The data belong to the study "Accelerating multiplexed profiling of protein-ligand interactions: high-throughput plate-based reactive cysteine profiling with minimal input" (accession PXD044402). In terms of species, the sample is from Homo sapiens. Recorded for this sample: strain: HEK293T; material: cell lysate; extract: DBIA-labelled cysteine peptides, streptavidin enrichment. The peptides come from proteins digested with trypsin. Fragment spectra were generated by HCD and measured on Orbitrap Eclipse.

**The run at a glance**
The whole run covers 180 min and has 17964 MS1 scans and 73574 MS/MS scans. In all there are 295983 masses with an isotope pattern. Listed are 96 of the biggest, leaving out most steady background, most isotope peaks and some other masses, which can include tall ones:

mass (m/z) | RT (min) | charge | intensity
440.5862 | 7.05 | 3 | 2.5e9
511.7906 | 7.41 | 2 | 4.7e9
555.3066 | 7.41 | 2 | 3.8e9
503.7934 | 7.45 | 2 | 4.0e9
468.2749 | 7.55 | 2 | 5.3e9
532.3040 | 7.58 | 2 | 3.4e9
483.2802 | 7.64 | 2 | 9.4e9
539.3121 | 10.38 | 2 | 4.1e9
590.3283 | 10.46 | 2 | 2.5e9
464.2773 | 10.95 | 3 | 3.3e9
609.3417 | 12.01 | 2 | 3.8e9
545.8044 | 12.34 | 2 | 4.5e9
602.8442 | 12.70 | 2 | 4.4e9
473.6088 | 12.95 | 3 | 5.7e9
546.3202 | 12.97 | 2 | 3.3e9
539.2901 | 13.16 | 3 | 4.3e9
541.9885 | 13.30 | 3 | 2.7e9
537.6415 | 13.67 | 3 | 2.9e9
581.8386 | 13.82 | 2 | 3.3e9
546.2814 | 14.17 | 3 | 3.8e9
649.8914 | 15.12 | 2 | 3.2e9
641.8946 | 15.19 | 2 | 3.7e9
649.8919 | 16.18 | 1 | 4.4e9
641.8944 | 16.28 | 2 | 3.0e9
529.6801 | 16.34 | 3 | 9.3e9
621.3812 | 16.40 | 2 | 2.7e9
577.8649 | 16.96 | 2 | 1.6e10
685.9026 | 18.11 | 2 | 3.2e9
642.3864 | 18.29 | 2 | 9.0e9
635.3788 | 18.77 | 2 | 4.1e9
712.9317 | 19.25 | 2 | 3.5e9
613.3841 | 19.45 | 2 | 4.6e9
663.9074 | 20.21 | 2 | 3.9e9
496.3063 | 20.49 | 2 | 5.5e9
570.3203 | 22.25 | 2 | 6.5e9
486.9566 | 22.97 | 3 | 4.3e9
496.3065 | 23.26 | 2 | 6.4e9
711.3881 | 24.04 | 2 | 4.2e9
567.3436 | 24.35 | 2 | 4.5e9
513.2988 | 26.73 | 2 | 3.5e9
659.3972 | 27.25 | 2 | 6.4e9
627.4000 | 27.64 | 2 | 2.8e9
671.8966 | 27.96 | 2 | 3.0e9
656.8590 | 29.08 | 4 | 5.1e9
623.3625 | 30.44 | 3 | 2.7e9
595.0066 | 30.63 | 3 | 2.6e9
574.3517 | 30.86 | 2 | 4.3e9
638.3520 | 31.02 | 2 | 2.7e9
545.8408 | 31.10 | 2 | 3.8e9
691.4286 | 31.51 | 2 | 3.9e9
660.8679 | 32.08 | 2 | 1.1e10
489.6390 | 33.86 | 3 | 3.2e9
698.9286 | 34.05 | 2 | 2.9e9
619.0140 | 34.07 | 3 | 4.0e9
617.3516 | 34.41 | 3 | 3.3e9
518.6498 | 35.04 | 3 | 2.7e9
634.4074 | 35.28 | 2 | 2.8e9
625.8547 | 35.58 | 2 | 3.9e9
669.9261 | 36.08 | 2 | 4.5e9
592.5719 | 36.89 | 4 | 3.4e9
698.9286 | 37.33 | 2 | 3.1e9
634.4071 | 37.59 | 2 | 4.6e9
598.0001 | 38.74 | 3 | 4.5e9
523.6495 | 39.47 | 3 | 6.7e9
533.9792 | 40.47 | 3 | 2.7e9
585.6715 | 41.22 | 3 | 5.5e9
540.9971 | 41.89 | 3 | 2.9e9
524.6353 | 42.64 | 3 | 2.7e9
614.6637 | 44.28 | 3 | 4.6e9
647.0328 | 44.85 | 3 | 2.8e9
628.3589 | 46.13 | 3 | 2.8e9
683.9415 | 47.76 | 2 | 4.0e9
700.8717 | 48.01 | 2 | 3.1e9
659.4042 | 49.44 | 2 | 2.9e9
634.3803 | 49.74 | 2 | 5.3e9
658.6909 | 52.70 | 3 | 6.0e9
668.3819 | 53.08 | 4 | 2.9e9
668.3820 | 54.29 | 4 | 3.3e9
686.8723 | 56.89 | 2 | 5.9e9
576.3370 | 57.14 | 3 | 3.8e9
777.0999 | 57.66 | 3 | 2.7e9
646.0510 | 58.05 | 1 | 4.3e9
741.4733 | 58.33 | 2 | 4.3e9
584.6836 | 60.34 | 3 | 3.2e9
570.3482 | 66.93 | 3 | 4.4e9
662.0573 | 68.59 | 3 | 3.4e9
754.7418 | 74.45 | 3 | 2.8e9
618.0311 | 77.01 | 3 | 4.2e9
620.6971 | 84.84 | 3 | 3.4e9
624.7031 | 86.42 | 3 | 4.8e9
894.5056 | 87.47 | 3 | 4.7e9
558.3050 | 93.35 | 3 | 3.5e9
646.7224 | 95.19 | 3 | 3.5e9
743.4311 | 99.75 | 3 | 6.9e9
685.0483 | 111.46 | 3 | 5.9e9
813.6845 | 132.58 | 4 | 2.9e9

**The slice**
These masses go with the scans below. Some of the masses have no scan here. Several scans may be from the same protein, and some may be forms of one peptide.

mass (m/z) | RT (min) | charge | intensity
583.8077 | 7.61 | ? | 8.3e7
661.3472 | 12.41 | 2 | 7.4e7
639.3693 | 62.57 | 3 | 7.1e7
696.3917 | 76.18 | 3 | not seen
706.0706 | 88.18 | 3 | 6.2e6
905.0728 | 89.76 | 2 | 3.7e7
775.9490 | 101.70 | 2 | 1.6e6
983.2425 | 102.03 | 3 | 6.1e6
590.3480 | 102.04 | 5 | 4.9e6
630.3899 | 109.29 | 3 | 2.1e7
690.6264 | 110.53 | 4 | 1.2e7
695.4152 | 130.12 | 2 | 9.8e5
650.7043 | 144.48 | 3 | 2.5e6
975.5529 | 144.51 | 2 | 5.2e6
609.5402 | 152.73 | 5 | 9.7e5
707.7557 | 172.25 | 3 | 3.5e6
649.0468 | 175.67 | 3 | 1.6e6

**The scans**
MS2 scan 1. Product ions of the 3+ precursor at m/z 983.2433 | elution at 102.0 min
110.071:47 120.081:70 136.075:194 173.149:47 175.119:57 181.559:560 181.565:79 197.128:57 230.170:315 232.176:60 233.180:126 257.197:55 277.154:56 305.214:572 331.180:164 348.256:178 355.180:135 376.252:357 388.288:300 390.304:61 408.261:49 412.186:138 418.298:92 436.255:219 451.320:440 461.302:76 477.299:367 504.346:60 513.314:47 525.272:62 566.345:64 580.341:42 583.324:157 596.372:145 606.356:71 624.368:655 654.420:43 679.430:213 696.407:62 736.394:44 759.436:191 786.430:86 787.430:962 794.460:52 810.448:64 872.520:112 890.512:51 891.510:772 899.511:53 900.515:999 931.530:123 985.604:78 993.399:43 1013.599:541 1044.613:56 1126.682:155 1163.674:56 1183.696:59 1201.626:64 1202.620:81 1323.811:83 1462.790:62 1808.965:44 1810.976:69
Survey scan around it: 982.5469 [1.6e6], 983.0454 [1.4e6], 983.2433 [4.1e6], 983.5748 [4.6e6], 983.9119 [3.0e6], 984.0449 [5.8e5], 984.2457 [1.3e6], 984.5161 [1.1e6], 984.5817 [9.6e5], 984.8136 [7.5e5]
Annotated peaks: 120.081 = F immonium, 136.075 = Y immonium, 277.154 = internal-YL, 305.214 = cleaved tag, 348.256 = a1, 376.252 = b1, 412.186 = internal-TFY, 451.320 = y1, 477.299 = b2, 504.346 = internal-AK(tmtpro), 525.272 = internal-TFYL, 566.345 = y2, 596.372 = a3, 606.356 = b3-H2O, 624.368 = b3, 679.430 = y3, 759.436 = a4, 787.430 = b4, 794.460 = y4, 872.520 = a5, 891.510 = y5, 900.515 = b5, 985.604 = a6, 1013.599 = b6, 1126.682 = b7, 1183.696 = b8, 1323.811 = y6
Matches:
1. (tmtpro)-ATFYLLIGNANAAK(tmtpro)PDLDK(tmtpro) (prob. 99%)
Source protein: Mitochondrial import receptor subunit TOM70 (TOMM70, O94826)

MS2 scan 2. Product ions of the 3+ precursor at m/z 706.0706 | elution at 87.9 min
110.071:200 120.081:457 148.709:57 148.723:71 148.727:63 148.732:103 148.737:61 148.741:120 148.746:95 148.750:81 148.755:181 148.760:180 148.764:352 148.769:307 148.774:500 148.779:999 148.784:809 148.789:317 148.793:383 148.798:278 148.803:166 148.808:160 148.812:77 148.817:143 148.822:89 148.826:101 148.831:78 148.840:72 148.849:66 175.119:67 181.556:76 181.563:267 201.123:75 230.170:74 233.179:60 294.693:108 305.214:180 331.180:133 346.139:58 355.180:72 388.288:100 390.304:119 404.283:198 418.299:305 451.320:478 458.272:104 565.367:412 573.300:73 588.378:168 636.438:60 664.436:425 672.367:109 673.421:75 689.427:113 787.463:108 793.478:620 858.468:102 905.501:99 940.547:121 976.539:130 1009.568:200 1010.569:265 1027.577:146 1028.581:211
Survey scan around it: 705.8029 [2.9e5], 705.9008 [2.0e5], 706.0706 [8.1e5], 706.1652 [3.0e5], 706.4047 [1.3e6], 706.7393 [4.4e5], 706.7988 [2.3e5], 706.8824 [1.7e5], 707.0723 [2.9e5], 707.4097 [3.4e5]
Annotated peaks: 110.071 = H immonium, 120.081 = F immonium, 294.693 = y2++, 305.214 = cleaved tag, 390.304 = a1, 418.299 = b1, 451.320 = y1, 565.367 = b2, 588.378 = y2, 636.438 = a3, 664.436 = b3, 689.427 = y3, 793.478 = b4, 905.501 = y5, 940.547 = b5, 976.539 = y6, 1009.568 = b6-H2O, 1027.577 = b6
Matches:
1. (tmtpro)-IFVEFSIASETHK(tmtpro) (prob. 99%)
Source protein: Poly(U)-binding-splicing factor PUF60 (PUF60, Q9UHX1)

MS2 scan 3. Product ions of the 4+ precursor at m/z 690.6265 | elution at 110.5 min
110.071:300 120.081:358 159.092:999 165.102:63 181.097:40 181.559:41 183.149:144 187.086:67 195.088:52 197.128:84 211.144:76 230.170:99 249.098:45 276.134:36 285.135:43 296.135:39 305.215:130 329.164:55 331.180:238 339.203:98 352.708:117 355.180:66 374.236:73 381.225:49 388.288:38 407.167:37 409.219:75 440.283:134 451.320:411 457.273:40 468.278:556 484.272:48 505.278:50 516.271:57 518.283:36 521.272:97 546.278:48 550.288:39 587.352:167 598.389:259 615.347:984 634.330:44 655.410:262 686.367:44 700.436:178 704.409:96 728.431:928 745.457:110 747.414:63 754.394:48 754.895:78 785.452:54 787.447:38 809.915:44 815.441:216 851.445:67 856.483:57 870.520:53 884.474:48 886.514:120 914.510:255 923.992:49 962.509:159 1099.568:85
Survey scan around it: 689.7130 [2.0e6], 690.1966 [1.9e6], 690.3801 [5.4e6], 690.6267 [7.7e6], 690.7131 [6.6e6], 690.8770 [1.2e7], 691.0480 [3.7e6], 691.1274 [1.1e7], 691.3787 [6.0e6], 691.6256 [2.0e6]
Annotated peaks: 110.071 = H immonium, 120.081 = F immonium, 159.092 = W immonium, 183.149 = internal-PL-CO, 195.088 = internal-HG, 211.144 = internal-PL, 285.135 = internal-HF, 296.135 = internal-HGT, 305.215 = cleaved tag, 339.203 = internal-PLQ, 409.219 = internal-HGTL, 440.283 = a1, 451.320 = y1, 468.278 = b1, 550.288 = y6++, 587.352 = a2, 598.389 = y2, 615.347 = b2, 634.330 = internal-PLQHGT, 655.410 = y3, 686.367 = prec-NH3++++, 700.436 = a3, 728.431 = b3, 754.394 = y10++, 754.895 = y10++ iso1, 809.915 = y11-NH3++, 815.441 = y4, 886.514 = a4, 914.510 = b4, 962.509 = y5, 1099.568 = y6
Matches:
1. (tmtpro)-YFLWPLQHGTLHFC(cam)GFK(tmtpro) (prob. 99%)
Source protein: Ribosyldihydronicotinamide dehydrogenase [quinone] (NQO2, P16083)

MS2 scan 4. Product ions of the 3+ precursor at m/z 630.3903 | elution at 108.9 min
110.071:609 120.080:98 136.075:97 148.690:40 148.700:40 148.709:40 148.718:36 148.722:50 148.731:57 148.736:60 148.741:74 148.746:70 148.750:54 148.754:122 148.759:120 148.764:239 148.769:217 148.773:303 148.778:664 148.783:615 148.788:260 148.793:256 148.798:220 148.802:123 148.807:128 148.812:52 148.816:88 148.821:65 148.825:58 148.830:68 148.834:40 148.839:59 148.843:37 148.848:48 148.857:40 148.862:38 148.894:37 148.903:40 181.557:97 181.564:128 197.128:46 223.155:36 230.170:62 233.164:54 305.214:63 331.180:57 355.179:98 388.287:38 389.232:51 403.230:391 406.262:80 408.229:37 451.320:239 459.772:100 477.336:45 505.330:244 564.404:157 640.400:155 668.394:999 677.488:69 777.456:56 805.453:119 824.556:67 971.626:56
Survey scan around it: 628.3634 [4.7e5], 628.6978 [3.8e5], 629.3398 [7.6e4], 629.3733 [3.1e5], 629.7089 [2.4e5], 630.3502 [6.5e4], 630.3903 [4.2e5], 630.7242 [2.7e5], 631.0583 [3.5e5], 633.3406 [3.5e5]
Annotated peaks: 110.071 = H immonium, 120.080 = F immonium, 136.075 = Y immonium, 305.214 = cleaved tag, 403.230 = b4++, 406.262 = b1, 408.229 = internal-IFF, 451.320 = y1, 459.772 = b5++, 477.336 = a2, 505.330 = b2, 564.404 = y2, 640.400 = a3, 668.394 = b3, 677.488 = y3, 777.456 = a4, 805.453 = b4, 824.556 = y4, 971.626 = y5
Matches:
1. (tmtpro)-TVYHIFFLIK(tmtpro) (prob. 99%)
Source protein: Zinc finger protein 292 (ZNF292, O60281)

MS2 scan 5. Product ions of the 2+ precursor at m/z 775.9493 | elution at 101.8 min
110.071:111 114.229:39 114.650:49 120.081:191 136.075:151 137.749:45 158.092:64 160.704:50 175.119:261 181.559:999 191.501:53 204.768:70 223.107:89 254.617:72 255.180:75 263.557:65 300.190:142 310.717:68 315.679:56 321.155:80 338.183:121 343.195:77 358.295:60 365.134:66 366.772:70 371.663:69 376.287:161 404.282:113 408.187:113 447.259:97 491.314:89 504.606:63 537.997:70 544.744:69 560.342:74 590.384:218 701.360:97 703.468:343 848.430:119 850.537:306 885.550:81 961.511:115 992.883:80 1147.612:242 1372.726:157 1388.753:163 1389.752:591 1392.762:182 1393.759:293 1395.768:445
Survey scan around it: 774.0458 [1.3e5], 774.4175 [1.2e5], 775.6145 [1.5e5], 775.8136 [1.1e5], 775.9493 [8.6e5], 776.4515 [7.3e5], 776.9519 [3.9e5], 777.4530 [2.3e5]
Annotated peaks: 120.081 = F immonium, 136.075 = Y immonium, 158.092 = y1-NH3, 175.119 = y1, 300.190 = internal-SVL, 321.155 = y2-NH3, 338.183 = y2, 376.287 = a1, 404.282 = b1, 408.187 = y3-NH3, 447.259 = internal-SVLF, 491.314 = b2, 590.384 = b3, 701.360 = y5, 703.468 = b4, 848.430 = y6, 850.537 = b5, 961.511 = y7, 1147.612 = y9
Matches:
1. (tmtpro)-VSVLFLYSYR (prob. 99%)
Source protein: eIF-2-alpha kinase GCN2 (EIF2AK4, Q9P2K8)

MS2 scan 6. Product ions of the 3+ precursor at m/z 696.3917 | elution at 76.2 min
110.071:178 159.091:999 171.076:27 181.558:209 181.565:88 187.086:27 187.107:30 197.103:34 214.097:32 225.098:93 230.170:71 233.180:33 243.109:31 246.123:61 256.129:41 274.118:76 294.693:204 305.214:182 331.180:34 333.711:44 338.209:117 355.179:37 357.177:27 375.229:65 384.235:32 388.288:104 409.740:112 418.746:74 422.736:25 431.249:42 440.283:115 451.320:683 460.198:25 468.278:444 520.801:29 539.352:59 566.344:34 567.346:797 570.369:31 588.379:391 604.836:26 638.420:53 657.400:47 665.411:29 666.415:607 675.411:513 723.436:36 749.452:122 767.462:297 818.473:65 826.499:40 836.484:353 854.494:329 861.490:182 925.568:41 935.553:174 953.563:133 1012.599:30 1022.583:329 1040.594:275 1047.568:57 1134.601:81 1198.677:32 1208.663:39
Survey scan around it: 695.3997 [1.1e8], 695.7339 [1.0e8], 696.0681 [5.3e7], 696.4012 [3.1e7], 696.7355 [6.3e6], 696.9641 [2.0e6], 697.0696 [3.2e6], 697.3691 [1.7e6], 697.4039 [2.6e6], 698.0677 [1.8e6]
Annotated peaks: 110.071 = H immonium, 159.091 = W immonium, 187.107 = internal-SV, 197.103 = internal-SH-CO, 225.098 = internal-SH, 246.123 = internal-SW-CO, 274.118 = internal-SW, 294.693 = y2++, 305.214 = cleaved tag, 338.209 = y3++, 422.736 = y4-NH3++, 431.249 = y4++, 440.283 = a1, 451.320 = y1, 460.198 = internal-SWW, 468.278 = b1, 539.352 = a2, 567.346 = b2, 570.369 = y2-H2O, 588.379 = y2, 638.420 = a3, 657.400 = y3-H2O, 666.415 = b3, 675.411 = y3, 749.452 = b4-H2O, 767.462 = b4, 826.499 = a5, 836.484 = b5-H2O, 854.494 = b5, 861.490 = y4, 925.568 = a6, 935.553 = b6-H2O, 953.563 = b6, 1012.599 = a7, 1022.583 = b7-H2O, 1040.594 = b7, 1047.568 = y5, 1134.601 = y6, 1208.663 = b8-H2O
Matches:
1. (tmtpro)-YVVTSVSWWSHK(tmtpro) (prob. 99%)
Source protein: Eukaryotic translation initiation factor 3 subunit B (EIF3B, P55884)

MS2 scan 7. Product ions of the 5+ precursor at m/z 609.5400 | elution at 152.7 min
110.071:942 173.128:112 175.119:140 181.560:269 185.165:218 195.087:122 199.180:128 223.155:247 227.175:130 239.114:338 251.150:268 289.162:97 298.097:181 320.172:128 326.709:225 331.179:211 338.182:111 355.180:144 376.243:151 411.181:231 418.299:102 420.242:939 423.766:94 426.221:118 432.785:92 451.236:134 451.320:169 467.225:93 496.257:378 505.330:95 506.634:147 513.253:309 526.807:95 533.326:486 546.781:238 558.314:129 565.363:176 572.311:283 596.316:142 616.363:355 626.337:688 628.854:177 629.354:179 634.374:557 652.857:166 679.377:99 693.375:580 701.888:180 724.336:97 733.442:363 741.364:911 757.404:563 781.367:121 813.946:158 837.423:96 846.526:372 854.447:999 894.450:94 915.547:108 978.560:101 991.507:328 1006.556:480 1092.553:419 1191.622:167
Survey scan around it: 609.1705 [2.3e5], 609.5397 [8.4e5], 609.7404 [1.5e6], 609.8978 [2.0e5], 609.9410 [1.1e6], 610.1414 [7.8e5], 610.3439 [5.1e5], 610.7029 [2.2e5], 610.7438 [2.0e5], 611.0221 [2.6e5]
Annotated peaks: 110.071 = H immonium, 175.119 = y1, 199.180 = internal-LL-CO, 223.155 = internal-HL-CO, 227.175 = internal-LL, 239.114 = internal-TH, 251.150 = internal-HL, 289.162 = y2, 298.097 = internal-C(cam)H, 320.172 = internal-VTH-H2O, 338.182 = internal-VTH, 411.181 = internal-LC(cam)H, 420.242 = b1, 426.221 = y3, 467.225 = internal-THLD, 496.257 = y8++, 505.330 = a2, 513.253 = y4, 533.326 = b2, 546.781 = y9++, 572.311 = b7++, 596.316 = y10++, 616.363 = b3-H2O, 626.337 = y5, 628.854 = b8++, 629.354 = b8++ iso1, 634.374 = b3, 652.857 = y11++, 693.375 = b9++, 724.336 = y6-NH3, 733.442 = b4, 741.364 = y6, 757.404 = b10++, 813.946 = b11++, 837.423 = y7-NH3, 846.526 = b5, 854.447 = y7, 978.560 = a6, 991.507 = y8, 1006.556 = b6, 1092.553 = y9, 1191.622 = y10
Matches:
1. (tmtpro)-DLTVLC(cam)HLEQLLLVTHLDLSHNR (prob. 99%)
Source protein: Geranylgeranyl transferase type-2 subunit alpha (RABGGTA, Q92696)

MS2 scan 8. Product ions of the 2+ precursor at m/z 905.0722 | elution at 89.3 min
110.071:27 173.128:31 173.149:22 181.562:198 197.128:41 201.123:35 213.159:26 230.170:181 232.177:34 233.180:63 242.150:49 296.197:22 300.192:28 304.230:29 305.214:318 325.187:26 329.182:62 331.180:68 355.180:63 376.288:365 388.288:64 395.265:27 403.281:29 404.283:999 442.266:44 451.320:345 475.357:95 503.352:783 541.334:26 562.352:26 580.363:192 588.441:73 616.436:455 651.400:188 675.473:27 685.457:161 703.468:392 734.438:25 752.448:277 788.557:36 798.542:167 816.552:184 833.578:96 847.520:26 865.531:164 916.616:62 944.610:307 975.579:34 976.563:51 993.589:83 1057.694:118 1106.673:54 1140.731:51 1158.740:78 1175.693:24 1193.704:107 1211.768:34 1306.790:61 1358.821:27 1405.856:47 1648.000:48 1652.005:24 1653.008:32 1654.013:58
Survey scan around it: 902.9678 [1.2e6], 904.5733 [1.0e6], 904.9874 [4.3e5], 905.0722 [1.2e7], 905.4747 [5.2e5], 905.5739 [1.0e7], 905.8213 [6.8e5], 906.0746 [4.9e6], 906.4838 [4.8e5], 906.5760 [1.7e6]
Annotated peaks: 173.128 = internal-IS-CO, 201.123 = internal-IS, 213.159 = internal-VI, 242.150 = internal-LQ, 300.192 = internal-VIS, 305.214 = cleaved tag, 329.182 = internal-SLQ, 376.288 = a1, 404.283 = b1, 442.266 = internal-ISLQ, 451.320 = y1, 475.357 = a2, 503.352 = b2, 562.352 = y2-H2O, 580.363 = y2, 588.441 = a3, 616.436 = b3, 651.400 = y3, 675.473 = a4, 685.457 = b4-H2O, 703.468 = b4, 734.438 = y4-H2O, 752.448 = y4, 788.557 = a5, 798.542 = b5-H2O, 816.552 = b5, 847.520 = y5-H2O, 865.531 = y5, 916.616 = a6, 944.610 = b6, 975.579 = y6-H2O, 976.563 = y6-NH3, 993.589 = y6, 1057.694 = b7, 1106.673 = y7, 1140.731 = b8-H2O, 1158.740 = b8, 1175.693 = y8-H2O, 1193.704 = y8, 1211.768 = b9-H2O, 1306.790 = y9, 1358.821 = b10, 1405.856 = y10
Matches:
1. (tmtpro)-VVISLQLTAEK(tmtpro) (prob. 99%)
Source protein: Peroxiredoxin-6 (PRDX6, P30041)

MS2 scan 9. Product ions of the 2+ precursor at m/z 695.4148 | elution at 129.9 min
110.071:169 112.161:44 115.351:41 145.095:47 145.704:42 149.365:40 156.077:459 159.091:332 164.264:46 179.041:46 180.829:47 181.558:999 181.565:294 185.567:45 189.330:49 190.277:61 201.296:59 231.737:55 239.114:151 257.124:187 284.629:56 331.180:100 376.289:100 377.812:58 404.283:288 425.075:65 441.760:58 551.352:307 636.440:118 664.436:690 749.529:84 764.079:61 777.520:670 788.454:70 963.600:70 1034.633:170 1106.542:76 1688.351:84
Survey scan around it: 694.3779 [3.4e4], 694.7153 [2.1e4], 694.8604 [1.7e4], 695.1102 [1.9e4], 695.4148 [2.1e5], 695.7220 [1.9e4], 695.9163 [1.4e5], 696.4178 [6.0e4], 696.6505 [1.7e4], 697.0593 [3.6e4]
Annotated peaks: 110.071 = H immonium, 156.077 = y1, 159.091 = W immonium, 239.114 = y2-H2O, 257.124 = y2, 376.289 = a1, 404.283 = b1, 551.352 = b2, 636.440 = a3, 664.436 = b3, 749.529 = a4, 777.520 = b4, 963.600 = b5, 1034.633 = b6
Matches:
1. (tmtpro)-VFLIWAVTH (prob. 99%)
Source protein: Very-long-chain (3R)-3-hydroxyacyl-CoA dehydratase 2 (HACD2, Q6Y1H2)

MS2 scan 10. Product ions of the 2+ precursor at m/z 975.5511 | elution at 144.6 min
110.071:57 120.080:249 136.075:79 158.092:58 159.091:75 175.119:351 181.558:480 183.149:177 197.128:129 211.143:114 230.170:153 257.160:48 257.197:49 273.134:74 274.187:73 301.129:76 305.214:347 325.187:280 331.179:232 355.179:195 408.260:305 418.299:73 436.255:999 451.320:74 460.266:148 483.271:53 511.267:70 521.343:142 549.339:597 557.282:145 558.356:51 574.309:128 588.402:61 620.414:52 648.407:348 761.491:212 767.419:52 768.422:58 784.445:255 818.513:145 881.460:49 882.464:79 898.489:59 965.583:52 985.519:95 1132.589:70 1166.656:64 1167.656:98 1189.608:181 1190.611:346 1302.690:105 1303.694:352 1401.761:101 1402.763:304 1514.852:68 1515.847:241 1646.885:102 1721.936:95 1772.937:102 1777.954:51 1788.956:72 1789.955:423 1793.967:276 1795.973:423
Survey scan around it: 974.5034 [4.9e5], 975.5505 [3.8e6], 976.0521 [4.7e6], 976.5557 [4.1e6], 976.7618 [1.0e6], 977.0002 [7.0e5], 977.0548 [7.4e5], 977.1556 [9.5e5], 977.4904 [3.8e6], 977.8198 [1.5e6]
Annotated peaks: 120.080 = F immonium, 158.092 = y1-NH3, 159.091 = W immonium, 175.119 = y1, 183.149 = internal-PI-CO, 211.143 = internal-PI, 257.160 = y2-NH3, 273.134 = internal-NW-CO, 274.187 = y2, 301.129 = internal-NW, 305.214 = cleaved tag, 325.187 = internal-NPI, 408.260 = a1, 436.255 = b1, 460.266 = y3, 511.267 = internal-PINW, 521.343 = a2, 549.339 = b2, 557.282 = y4-NH3, 574.309 = y4, 620.414 = a3, 648.407 = b3, 761.491 = b4, 767.419 = y6-NH3, 784.445 = y6, 818.513 = b5, 881.460 = y7-NH3, 898.489 = y7, 965.583 = b6, 985.519 = y8, 1132.589 = y9, 1166.656 = b8, 1189.608 = y10, 1302.690 = y11, 1401.761 = y12, 1514.852 = y13
Matches:
1. (tmtpro)-MIVLGFSNPINWVR (prob. 99%)
Source protein: m-AAA protease-interacting protein 1, mitochondrial (MAIP1, Q8WWC4)

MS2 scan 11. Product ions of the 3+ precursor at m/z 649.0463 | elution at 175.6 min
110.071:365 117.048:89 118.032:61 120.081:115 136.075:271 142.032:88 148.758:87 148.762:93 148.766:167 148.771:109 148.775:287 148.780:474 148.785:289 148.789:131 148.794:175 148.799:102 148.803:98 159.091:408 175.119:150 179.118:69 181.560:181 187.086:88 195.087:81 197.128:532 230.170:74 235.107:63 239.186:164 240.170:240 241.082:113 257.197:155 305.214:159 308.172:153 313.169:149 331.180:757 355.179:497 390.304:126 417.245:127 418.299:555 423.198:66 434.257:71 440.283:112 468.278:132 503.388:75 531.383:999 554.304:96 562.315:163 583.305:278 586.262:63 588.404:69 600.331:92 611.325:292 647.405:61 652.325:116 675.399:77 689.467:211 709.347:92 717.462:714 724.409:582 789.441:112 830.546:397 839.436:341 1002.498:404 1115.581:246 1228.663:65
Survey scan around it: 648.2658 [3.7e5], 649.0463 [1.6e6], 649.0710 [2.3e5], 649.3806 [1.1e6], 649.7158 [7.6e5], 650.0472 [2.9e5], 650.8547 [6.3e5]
Annotated peaks: 110.071 = H immonium, 136.075 = Y immonium, 159.091 = W immonium, 175.119 = y1, 195.087 = internal-GH, 305.214 = cleaved tag, 308.172 = internal-LGH, 390.304 = a1, 417.245 = y3, 418.299 = b1, 423.198 = internal-DLGH, 503.388 = a2, 531.383 = b2, 554.304 = y4, 611.325 = y5, 689.467 = a3, 717.462 = b3, 724.409 = y6, 830.546 = b4, 839.436 = y7, 1002.498 = y8, 1115.581 = y9, 1228.663 = y10
Matches:
1. (tmtpro)-LLWLLYDLGHLER (prob. 99%)
Source protein: Menin (MEN1, O00255)

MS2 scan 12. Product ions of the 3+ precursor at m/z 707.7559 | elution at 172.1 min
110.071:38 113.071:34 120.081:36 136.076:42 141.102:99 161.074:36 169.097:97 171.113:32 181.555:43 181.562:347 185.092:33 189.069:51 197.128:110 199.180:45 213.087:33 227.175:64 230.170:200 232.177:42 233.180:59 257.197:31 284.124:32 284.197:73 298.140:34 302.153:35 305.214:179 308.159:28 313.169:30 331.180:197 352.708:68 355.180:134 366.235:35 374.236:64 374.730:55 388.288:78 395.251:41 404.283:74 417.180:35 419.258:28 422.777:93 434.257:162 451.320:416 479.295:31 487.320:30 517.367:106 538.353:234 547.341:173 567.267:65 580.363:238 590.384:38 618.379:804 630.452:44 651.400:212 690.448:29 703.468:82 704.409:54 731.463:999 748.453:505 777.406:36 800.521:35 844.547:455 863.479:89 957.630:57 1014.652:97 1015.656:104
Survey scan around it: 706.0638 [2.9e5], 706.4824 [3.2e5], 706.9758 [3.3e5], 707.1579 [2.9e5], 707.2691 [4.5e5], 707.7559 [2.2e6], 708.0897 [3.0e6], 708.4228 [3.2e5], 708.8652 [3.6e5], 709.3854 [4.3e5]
Annotated peaks: 141.102 = internal-PA-CO, 161.074 = internal-GM-CO, 169.097 = internal-PA, 171.113 = internal-LG, 185.092 = internal-DP-CO, 189.069 = internal-GM, 199.180 = internal-IL-CO, 213.087 = internal-DP, 227.175 = internal-IL, 284.124 = internal-DPA, 284.197 = internal-LLG, 298.140 = internal-PAE, 302.153 = internal-LGM, 305.214 = cleaved tag, 374.730 = y4++, 417.180 = internal-GMLD, 434.257 = b1, 451.320 = y1, 547.341 = b2, 580.363 = y2, 590.384 = a3, 618.379 = b3, 651.400 = y3, 703.468 = a4, 731.463 = b4, 748.453 = y4, 844.547 = b5, 863.479 = y5, 957.630 = b6, 1014.652 = b7, 1015.656 = b7 iso1
Matches:
1. (tmtpro)-ELAILLGMLDPAEK(tmtpro) (prob. 99%)
Source protein: Peroxiredoxin-6 (PRDX6, P30041)

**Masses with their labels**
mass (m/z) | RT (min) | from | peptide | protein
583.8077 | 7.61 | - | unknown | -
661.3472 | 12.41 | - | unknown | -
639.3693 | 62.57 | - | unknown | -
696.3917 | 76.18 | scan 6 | (tmtpro)-YVVTSVSWWSHK(tmtpro) | EIF3B
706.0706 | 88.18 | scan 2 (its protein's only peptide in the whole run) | (tmtpro)-IFVEFSIASETHK(tmtpro) | PUF60 (rests on one peptide)
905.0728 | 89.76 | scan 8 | (tmtpro)-VVISLQLTAEK(tmtpro) | PRDX6
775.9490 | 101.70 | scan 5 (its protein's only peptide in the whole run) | (tmtpro)-VSVLFLYSYR | EIF2AK4 (rests on one peptide)
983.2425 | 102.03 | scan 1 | (tmtpro)-ATFYLLIGNANAAK(tmtpro)PDLDK(tmtpro) | TOMM70
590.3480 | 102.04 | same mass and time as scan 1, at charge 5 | (tmtpro)-ATFYLLIGNANAAK(tmtpro)PDLDK(tmtpro) | TOMM70
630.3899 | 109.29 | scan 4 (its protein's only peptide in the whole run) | (tmtpro)-TVYHIFFLIK(tmtpro) | ZNF292 (rests on one peptide)
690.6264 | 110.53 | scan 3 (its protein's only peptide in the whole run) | (tmtpro)-YFLWPLQHGTLHFC(cam)GFK(tmtpro) | NQO2 (rests on one peptide)
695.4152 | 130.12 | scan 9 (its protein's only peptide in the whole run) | (tmtpro)-VFLIWAVTH | HACD2 (rests on one peptide)
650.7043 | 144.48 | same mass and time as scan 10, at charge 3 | (tmtpro)-MIVLGFSNPINWVR | MAIP1
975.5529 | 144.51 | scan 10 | (tmtpro)-MIVLGFSNPINWVR | MAIP1
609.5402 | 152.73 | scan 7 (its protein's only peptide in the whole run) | (tmtpro)-DLTVLC(cam)HLEQLLLVTHLDLSHNR | RABGGTA (rests on one peptide)
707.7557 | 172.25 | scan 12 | (tmtpro)-ELAILLGMLDPAEK(tmtpro) | PRDX6
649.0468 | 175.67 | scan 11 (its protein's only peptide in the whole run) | (tmtpro)-LLWLLYDLGHLER | MEN1 (rests on one peptide)

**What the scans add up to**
- Scans 8 and 12: 2 peptides of Peroxiredoxin-6 (PRDX6, P30041). These scans cover residues 109-122 and 163-173 of its 224 residues.